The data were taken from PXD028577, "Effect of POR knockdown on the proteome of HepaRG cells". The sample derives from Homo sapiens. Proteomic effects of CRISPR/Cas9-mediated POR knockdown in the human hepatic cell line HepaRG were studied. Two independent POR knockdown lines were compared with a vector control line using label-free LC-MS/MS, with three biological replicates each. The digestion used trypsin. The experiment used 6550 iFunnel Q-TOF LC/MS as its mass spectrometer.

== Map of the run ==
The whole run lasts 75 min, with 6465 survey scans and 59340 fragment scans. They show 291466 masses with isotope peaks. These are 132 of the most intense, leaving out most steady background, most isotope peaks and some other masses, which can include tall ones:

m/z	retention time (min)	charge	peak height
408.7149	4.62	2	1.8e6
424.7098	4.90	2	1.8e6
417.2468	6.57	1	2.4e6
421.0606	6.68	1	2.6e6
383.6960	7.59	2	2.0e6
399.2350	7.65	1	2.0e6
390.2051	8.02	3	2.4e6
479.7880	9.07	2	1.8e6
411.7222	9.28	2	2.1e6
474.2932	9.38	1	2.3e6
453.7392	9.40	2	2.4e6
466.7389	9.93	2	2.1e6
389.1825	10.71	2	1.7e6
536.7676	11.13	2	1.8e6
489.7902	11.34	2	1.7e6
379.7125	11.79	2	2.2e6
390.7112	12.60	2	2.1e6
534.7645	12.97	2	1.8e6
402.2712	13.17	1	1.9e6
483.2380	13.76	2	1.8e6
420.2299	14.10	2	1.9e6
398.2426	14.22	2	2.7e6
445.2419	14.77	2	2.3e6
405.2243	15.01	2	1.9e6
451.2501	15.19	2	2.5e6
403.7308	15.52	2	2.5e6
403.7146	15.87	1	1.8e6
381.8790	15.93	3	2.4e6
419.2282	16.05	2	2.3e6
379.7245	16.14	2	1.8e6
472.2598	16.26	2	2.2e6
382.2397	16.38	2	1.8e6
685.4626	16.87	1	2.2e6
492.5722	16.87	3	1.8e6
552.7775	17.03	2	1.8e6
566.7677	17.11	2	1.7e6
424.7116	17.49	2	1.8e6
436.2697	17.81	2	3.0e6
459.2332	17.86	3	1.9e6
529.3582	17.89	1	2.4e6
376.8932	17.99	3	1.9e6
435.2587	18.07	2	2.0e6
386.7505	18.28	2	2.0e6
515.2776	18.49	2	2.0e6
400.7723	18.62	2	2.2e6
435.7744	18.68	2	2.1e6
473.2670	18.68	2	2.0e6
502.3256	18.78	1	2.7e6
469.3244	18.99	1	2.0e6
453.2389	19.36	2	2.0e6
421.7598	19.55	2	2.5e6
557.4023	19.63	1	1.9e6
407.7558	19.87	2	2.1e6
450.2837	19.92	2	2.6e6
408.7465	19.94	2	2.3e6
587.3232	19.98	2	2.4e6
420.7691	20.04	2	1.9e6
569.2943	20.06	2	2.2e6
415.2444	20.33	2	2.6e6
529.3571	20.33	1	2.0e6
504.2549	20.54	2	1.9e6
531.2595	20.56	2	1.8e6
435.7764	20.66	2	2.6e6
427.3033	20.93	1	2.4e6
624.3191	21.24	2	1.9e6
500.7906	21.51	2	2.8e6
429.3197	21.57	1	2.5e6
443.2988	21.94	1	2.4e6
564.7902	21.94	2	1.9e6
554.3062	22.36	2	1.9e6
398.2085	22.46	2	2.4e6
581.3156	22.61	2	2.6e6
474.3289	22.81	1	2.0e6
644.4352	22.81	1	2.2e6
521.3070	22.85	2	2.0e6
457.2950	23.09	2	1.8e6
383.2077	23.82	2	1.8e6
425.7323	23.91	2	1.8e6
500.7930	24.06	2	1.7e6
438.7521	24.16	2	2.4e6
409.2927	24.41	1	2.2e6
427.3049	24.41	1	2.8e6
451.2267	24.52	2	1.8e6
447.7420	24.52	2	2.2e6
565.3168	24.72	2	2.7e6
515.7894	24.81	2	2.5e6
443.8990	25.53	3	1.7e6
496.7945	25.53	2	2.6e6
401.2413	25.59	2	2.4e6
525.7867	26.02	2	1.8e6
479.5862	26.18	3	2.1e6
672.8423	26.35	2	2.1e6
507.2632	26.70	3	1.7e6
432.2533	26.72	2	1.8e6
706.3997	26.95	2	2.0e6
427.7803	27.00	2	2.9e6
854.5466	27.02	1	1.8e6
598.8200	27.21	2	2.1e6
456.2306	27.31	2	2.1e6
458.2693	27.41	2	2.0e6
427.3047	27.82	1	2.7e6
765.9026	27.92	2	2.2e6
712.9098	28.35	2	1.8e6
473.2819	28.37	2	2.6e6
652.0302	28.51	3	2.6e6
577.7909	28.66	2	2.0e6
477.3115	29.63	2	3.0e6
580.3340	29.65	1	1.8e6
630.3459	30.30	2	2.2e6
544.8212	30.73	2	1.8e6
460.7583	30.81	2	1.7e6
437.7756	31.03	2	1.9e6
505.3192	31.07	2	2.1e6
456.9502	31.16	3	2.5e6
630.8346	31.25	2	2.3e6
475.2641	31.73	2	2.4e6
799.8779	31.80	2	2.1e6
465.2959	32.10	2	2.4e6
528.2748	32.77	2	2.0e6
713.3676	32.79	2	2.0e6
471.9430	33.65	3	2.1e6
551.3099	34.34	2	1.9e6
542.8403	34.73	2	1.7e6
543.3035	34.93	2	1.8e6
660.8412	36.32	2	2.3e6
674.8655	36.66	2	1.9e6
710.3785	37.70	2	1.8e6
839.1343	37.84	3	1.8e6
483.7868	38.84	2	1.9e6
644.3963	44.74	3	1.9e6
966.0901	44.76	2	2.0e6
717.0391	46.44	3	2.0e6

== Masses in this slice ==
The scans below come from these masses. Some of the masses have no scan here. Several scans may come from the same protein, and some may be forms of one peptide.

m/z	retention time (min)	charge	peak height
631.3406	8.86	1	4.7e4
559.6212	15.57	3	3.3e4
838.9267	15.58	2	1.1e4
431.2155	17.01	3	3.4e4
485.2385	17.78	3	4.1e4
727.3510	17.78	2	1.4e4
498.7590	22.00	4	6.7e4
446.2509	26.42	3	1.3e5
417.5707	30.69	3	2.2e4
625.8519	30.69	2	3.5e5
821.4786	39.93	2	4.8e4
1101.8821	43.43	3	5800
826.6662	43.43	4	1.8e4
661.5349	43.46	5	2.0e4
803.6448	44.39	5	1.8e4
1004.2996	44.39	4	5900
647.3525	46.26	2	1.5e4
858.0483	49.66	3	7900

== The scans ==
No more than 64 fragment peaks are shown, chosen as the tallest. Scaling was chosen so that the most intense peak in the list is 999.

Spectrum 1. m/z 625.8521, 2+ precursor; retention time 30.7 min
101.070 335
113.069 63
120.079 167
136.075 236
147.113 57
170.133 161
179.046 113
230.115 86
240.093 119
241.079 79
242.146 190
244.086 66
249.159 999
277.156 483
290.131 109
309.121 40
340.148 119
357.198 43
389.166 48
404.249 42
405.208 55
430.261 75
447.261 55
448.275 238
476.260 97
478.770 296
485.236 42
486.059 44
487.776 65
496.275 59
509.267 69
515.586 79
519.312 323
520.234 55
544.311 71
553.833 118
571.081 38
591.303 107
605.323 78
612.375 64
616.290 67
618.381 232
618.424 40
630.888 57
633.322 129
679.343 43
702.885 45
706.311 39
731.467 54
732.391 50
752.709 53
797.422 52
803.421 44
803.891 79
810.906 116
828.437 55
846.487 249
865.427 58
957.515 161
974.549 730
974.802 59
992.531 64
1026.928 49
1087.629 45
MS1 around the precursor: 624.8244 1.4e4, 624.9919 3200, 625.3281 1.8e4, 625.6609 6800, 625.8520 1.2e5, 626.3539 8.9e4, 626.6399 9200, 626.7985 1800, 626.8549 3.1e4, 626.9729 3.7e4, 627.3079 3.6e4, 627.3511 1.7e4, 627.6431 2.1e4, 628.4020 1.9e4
Peak annotations: 147.113 -> y1 +K, 448.275 -> y4 +STL, 519.312 -> y5 +A, 618.381 -> y6 +V, 731.467 -> y7 +I, 846.487 -> y8 +D, 974.549 -> y9 +Q, 487.776 -> y9^2, 1087.629 -> y10 +I, 544.311 -> y10^2, 277.156 -> b2 +YI, 405.208 -> b3 +Q, 520.234 -> b4 +D, 633.322 -> b5 +I, 732.391 -> b6 +V, 803.421 -> b7 +A, 430.261 -> y4-H2O, 957.515 -> y9-NH3, 478.770 -> y9-H2O^2, 616.290 -> b5-NH3, 249.159 -> a2, 605.323 -> a5, 101.070 -> immonium Q, 136.075 -> immonium Y
Call: YIQDIVASTLK (0.99)

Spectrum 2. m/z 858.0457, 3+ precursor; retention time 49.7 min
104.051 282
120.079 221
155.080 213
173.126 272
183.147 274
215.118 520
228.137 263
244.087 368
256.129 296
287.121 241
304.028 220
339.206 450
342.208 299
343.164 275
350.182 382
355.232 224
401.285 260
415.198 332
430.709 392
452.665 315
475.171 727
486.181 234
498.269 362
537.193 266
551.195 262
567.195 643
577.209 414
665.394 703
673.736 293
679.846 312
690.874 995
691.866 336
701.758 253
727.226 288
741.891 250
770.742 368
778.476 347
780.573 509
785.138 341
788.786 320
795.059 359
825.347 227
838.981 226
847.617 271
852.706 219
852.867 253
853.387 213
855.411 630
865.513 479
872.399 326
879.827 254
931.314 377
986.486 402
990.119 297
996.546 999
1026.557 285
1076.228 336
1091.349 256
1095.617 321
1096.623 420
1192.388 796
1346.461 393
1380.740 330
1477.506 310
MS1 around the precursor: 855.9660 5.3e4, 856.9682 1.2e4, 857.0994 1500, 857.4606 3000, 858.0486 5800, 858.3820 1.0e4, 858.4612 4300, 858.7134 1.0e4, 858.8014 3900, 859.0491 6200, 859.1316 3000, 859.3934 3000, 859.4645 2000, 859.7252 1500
Peak annotations: 401.285 -> y3 +LLR, 665.394 -> y5 +YT, 778.476 -> y6 +I, 865.513 -> y7 +S, 996.546 -> y8 +M, 1095.617 -> y9 +V, 1380.740 -> y12 +PGM, 690.874 -> y12^2, 567.195 -> b5, 727.226 -> b6 +C[Carbamidomethyl], 931.314 -> b8 +GF, 1091.349 -> b9 +C[Carbamidomethyl], 1192.388 -> b10 +T, 1346.461 -> b12 +PG, 673.736 -> b12^2, 1477.506 -> b13 +M, 788.786 -> b14^2 +V, 256.129 -> int(TPG), 104.051 -> immonium M, 120.079 -> immonium F, 1096.623 -> y9 iso1
Call: C[Pyro-carbamidomethyl]HGTQC[Carbamidomethyl]GFC[Carbamidomethyl]TPGMVMSIYTLLR (0.70)

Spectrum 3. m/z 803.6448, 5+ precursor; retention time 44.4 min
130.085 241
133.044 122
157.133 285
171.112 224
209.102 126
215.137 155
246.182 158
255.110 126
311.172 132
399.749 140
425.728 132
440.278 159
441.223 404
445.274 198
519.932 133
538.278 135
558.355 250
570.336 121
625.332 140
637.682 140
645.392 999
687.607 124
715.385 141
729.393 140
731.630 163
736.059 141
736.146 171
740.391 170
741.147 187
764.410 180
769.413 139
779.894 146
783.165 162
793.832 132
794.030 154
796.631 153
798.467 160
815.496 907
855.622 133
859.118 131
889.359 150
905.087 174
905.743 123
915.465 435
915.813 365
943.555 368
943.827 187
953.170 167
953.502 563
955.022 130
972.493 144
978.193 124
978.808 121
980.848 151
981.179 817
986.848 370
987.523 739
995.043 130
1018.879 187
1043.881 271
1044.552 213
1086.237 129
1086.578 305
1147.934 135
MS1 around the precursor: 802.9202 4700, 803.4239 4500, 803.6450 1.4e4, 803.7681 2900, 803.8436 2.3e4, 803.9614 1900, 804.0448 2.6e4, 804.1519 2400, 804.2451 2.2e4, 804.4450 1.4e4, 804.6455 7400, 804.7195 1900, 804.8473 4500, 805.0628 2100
Peak annotations: 246.182 -> y2 +VK, 445.274 -> y4 +AQ, 558.355 -> y5 +L, 645.392 -> y6 +S, 815.496 -> y8 +GL, 943.555 -> y10 +GA, 441.223 -> b4, 538.278 -> b5 +P, 995.043 -> b18^2, 915.465 -> b25^3, 953.170 -> b26^3 +L, 986.848 -> b27^3 +T, 1086.237 -> b31^3, 130.085 -> y1-NH3, 798.467 -> y8-NH3, 570.336 -> y12-H2O^2, 955.022 -> y19-H2O^2, 1086.578 -> b31^3 iso1
Call: GVFHPVIISPDRIEELSVVNHAYNGLTLGAGLSLAQVK (0.90)

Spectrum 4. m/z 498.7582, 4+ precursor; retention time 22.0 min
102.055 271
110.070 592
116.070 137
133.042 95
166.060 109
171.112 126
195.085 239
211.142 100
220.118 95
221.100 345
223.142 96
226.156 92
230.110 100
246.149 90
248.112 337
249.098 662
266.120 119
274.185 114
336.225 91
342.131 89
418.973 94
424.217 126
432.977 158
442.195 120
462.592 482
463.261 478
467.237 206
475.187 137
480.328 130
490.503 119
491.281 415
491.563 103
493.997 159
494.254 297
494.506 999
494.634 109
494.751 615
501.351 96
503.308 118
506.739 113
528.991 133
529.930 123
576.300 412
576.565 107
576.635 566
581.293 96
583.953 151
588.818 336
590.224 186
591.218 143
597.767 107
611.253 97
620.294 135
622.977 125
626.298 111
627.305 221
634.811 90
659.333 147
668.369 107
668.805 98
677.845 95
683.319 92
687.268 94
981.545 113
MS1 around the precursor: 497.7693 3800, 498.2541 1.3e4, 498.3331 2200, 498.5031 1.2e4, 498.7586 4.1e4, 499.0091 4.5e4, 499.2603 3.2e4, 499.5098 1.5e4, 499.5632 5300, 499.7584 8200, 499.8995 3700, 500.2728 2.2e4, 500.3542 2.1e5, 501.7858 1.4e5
Peak annotations: 503.308 -> y5, 981.545 -> y9, 491.281 -> y9^2, 462.592 -> y13^3, 576.300 -> y16^3 +PED, 266.120 -> b2 +QH, 248.112 -> b2-H2O, 249.098 -> b2-NH3, 475.187 -> b4-NH3, 590.224 -> b5-NH3, 687.268 -> b6-NH3, 494.254 -> precursor-H2O^4, 494.506 -> precursor-NH3^4, 102.055 -> immonium E, 110.070 -> immonium H, 576.635 -> y16^3 iso1
Call: QHPEDPIGHPIMHLSGVK (0.60)

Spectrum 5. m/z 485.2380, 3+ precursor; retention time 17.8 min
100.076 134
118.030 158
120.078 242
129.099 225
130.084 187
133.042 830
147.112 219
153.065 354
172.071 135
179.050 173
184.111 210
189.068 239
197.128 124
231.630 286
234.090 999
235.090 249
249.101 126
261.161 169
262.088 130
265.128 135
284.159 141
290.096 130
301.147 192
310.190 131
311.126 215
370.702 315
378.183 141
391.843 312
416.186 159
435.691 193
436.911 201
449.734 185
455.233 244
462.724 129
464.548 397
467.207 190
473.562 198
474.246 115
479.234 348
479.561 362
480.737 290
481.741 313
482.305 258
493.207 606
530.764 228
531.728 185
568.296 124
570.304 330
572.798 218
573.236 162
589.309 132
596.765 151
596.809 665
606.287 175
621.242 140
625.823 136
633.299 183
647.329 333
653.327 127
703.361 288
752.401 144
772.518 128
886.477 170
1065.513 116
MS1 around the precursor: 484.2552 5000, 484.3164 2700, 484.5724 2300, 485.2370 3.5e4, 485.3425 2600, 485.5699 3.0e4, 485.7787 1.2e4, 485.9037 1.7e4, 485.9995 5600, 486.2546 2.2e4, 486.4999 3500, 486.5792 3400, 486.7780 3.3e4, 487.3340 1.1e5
Peak annotations: 147.112 -> y1 +K, 378.183 -> y3 +AC[Carbamidomethyl], 493.207 -> y4 +D, 606.287 -> y5 +I, 568.296 -> y9^2, 596.809 -> y10^2 +G, 647.329 -> y11^2 +T, 262.088 -> b2 +C[Carbamidomethyl]T, 130.084 -> y1-NH3, 621.242 -> b5-NH3, 311.126 -> b5-NH3^2, 416.186 -> b7-NH3^2, 133.042 -> a1, 234.090 -> a2, 479.234 -> precursor-H2O^3, 479.561 -> precursor-NH3^3, 474.246 -> int(GYRP)
Call: C[Carbamidomethyl]TGYRPIIDAC[Carbamidomethyl]K (0.99)

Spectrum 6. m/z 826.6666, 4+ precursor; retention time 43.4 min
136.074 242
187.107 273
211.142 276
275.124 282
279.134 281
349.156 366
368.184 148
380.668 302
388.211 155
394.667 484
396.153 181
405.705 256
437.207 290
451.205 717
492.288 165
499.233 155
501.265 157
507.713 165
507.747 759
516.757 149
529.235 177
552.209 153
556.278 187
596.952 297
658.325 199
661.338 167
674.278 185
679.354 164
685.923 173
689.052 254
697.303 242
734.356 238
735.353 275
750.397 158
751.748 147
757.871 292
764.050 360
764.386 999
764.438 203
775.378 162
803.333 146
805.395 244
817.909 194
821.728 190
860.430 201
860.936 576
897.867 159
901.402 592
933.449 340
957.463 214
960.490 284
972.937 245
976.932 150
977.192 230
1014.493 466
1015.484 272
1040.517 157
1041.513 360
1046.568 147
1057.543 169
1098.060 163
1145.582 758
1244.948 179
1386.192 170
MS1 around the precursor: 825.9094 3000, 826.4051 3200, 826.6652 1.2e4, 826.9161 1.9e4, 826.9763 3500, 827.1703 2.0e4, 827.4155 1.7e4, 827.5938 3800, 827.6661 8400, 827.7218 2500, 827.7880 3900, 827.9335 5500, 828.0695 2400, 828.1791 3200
Peak annotations: 658.325 -> y6, 957.463 -> y9 +EGI, 679.354 -> y13^2, 750.397 -> y15^2 +AA, 860.430 -> y17^2 +YG, 960.490 -> y19^2 +SL, 1040.517 -> y20^2 +C[Carbamidomethyl], 1145.582 -> y22^2 +PI, 764.050 -> y22^3, 275.124 -> b2 +HH, 279.134 -> b5^2 +PAN, 394.667 -> b7^2 +AC[Carbamidomethyl], 901.402 -> b8 +L, 451.205 -> b8^2, 1014.493 -> b9 +I, 507.747 -> b9^2, 556.278 -> b10^2 +P, 499.233 -> b9-NH3^2, 734.356 -> int(PIC[Carbamidomethyl]SLY), 136.074 -> immonium Y
Call: HHPANAC[Carbamidomethyl]LIPIC[Carbamidomethyl]SLYGAAVTTVEGIGSTHTR (0.90)

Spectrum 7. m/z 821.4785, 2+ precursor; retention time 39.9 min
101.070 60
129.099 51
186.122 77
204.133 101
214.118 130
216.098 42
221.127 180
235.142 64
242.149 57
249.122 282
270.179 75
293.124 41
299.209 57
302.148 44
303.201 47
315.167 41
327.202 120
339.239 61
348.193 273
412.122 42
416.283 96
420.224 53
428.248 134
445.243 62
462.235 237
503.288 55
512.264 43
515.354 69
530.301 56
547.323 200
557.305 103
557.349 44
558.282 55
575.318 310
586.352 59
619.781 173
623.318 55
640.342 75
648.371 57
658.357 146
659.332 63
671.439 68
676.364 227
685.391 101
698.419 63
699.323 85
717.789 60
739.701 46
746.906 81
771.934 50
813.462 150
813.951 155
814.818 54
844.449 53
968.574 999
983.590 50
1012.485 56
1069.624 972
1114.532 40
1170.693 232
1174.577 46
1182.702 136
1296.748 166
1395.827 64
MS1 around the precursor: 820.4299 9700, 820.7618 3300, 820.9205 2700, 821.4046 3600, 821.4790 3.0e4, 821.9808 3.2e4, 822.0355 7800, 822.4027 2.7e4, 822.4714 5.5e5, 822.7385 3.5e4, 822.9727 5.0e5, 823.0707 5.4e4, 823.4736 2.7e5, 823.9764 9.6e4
Peak annotations: 685.391 -> y7, 1170.693 -> y11, 242.149 -> b3 +GLA, 302.148 -> y3-NH3
Call: GLAMVPLKFPVGLGSR (0.60)

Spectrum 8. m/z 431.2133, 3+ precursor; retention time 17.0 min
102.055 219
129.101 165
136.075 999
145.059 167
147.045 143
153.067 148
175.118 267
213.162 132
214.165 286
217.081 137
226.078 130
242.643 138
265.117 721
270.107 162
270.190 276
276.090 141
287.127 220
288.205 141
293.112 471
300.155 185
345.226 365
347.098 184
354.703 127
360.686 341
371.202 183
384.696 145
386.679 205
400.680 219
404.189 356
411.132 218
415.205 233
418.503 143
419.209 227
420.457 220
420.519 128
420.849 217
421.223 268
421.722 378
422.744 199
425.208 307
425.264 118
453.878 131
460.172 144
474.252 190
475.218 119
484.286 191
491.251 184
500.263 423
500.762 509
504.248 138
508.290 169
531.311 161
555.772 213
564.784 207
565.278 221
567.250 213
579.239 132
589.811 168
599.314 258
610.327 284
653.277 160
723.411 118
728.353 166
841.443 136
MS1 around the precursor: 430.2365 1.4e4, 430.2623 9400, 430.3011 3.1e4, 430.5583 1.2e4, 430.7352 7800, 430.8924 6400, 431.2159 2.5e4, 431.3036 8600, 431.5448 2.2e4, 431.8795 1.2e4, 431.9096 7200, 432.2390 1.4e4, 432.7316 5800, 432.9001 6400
Peak annotations: 371.202 -> y3 +HSK, 484.286 -> y4 +L, 242.643 -> y4^2, 599.314 -> y5 +D, 728.353 -> y6 +E, 841.443 -> y7 +L, 421.223 -> y7^2, 500.263 -> y9^2 +SA, 564.784 -> y10^2 +E, 293.112 -> b2 +YE, 129.101 -> y1-H2O, 491.251 -> y9-H2O^2, 555.772 -> y10-H2O^2, 265.117 -> a2, 425.208 -> precursor-H2O^3, 102.055 -> immonium E, 136.075 -> immonium Y, 500.762 -> y9^2 iso1
Call: YESALEDLHSK (0.90)

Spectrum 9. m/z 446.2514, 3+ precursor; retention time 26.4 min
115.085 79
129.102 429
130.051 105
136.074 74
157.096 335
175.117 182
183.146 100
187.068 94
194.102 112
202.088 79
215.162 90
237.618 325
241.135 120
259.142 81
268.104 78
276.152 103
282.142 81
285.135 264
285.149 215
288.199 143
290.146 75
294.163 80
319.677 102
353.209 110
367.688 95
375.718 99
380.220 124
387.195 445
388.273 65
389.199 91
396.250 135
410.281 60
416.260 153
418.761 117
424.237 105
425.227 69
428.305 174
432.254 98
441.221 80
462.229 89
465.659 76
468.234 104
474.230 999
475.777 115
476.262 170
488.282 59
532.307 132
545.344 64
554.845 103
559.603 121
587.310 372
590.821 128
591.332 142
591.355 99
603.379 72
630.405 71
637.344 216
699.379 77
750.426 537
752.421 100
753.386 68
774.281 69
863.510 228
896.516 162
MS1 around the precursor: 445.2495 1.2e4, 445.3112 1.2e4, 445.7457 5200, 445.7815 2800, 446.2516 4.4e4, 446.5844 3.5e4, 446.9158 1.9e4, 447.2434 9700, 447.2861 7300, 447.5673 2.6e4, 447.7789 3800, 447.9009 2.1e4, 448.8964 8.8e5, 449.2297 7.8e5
Peak annotations: 175.117 -> y1 +R, 290.146 -> y2 +D, 387.195 -> y3 +P, 194.102 -> y3^2, 474.230 -> y4 +S, 237.618 -> y4^2, 587.310 -> y5 +I, 294.163 -> y5^2, 896.516 -> y8 +PVI, 590.821 -> y10^2 +FH, 157.096 -> b2 +GV, 441.221 -> b4 +FH, 637.344 -> b6 +PV, 750.426 -> b7 +I, 375.718 -> b7^2, 863.510 -> b8 +I, 432.254 -> b8^2, 475.777 -> b9^2 +S, 129.102 -> a2, 285.135 -> int(FH)
Call: GVFHPVIISPDR (0.99)

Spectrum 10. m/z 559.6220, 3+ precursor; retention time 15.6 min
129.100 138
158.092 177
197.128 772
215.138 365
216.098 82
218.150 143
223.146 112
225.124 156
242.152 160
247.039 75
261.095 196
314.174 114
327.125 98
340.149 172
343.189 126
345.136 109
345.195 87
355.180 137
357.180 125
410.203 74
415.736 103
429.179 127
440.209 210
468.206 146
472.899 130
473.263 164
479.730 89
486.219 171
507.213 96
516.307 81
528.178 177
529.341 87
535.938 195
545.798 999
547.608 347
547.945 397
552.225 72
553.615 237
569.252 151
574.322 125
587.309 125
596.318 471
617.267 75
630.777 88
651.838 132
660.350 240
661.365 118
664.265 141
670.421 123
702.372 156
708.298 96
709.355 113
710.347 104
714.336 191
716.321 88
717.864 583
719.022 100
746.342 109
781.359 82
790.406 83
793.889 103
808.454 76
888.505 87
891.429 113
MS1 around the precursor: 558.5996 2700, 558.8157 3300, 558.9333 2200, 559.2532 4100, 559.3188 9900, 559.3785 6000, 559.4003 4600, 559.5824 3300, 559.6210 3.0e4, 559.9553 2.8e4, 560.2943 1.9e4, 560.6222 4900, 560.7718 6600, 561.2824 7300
Peak annotations: 218.150 -> y2 +AK, 223.146 -> y4^2 +IN, 574.322 -> y5 +E, 702.372 -> y6 +Q, 415.736 -> y7^2 +K, 545.798 -> y9^2 +PY, 596.318 -> y10^2 +T, 660.350 -> y11^2 +Q, 717.864 -> y12^2 +D, 486.219 -> b4, 587.309 -> y10-H2O^2, 651.838 -> y11-NH3^2, 709.355 -> y12-NH3^2, 225.124 -> b2-H2O, 340.149 -> b3-H2O, 468.206 -> b4-H2O, 569.252 -> b5-H2O, 479.730 -> b8-NH3^2, 215.138 -> a2, 553.615 -> precursor-H2O^3
Call: EIDQTPYKQEINAK (0.99)

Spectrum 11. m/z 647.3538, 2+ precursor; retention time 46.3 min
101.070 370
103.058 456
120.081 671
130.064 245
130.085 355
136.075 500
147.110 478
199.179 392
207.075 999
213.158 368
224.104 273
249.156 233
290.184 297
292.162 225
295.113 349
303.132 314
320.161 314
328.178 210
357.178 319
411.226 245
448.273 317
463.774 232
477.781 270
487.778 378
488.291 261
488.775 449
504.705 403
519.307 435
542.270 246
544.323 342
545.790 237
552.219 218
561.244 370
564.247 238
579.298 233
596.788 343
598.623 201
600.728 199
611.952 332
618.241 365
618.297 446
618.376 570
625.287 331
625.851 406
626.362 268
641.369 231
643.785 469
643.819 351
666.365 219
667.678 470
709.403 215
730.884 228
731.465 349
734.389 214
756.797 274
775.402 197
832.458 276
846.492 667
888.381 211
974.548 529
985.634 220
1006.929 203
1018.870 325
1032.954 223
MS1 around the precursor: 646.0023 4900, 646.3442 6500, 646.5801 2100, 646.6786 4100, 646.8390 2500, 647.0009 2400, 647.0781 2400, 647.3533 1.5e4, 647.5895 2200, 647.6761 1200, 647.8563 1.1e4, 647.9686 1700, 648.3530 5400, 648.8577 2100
Relative to scan 1, this peptide measures about 43.00 Da heavier. Shared peaks include scan 1's y4, y5, y6, y7, y8, y9, y9^2 and y10^2. Shifted by that mass: scan 1's b2 to 320.161, b6 to 775.402.
Peak annotations: 147.110 -> y1 +K, 448.273 -> y4 +STL, 519.307 -> y5 +A, 618.376 -> y6 +V, 731.465 -> y7 +I, 846.492 -> y8 +D, 974.548 -> y9 +Q, 487.778 -> y9^2, 544.323 -> y10^2 +I, 207.075 -> b1 +[Carbamyl]-Y, 320.161 -> b2 +I, 775.402 -> b6, 130.085 -> y1-NH3, 292.162 -> a2, 357.178 -> int(IQD), 101.070 -> immonium Q, 136.075 -> immonium Y
Call: [Carbamyl]-YIQDIVASTLK (0.85)

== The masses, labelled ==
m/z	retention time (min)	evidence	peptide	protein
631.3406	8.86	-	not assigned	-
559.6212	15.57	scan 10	EIDQTPYKQEINAK	AOX1
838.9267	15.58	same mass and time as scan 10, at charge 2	EIDQTPYKQEINAK	AOX1
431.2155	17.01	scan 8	YESALEDLHSK	AOX1
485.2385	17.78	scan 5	C[Carbamidomethyl]TGYRPIIDAC[Carbamidomethyl]K	AOX1
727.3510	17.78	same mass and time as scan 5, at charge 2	C[Carbamidomethyl]TGYRPIIDAC[Carbamidomethyl]K	AOX1
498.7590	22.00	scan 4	QHPEDPIGHPIMHLSGVK (uncertain)	AOX1, if the peptide is right
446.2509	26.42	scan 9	GVFHPVIISPDR	AOX1
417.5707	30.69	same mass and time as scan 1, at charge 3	YIQDIVASTLK	AOX1
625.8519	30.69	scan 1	YIQDIVASTLK	AOX1
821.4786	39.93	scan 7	GLAMVPLKFPVGLGSR (uncertain)	AOX1, if the peptide is right
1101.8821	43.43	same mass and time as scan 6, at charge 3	HHPANAC[Carbamidomethyl]LIPIC[Carbamidomethyl]SLYGAAVTTVEGIGSTHTR	AOX1
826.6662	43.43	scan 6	HHPANAC[Carbamidomethyl]LIPIC[Carbamidomethyl]SLYGAAVTTVEGIGSTHTR	AOX1
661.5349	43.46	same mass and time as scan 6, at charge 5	HHPANAC[Carbamidomethyl]LIPIC[Carbamidomethyl]SLYGAAVTTVEGIGSTHTR	AOX1
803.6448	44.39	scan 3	GVFHPVIISPDRIEELSVVNHAYNGLTLGAGLSLAQVK	AOX1
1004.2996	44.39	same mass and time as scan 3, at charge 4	GVFHPVIISPDRIEELSVVNHAYNGLTLGAGLSLAQVK	AOX1
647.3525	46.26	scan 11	[Carbamyl]-YIQDIVASTLK	AOX1
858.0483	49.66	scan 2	C[Pyro-carbamidomethyl]HGTQC[Carbamidomethyl]GFC[Carbamidomethyl]TPGMVMSIYTLLR (uncertain)	AOX1, if the peptide is right

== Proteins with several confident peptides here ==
- Scans 1, 3, 5, 6, 8, 9, 10 and 11: 7 peptides of Aldehyde oxidase (AOX1, Q06278). These scans cover residues 68-98, 151-162, 279-316, 549-559, 780-790 and 958-971 of its 1338 residues. Scans 2, 4 and 7 may belong here too.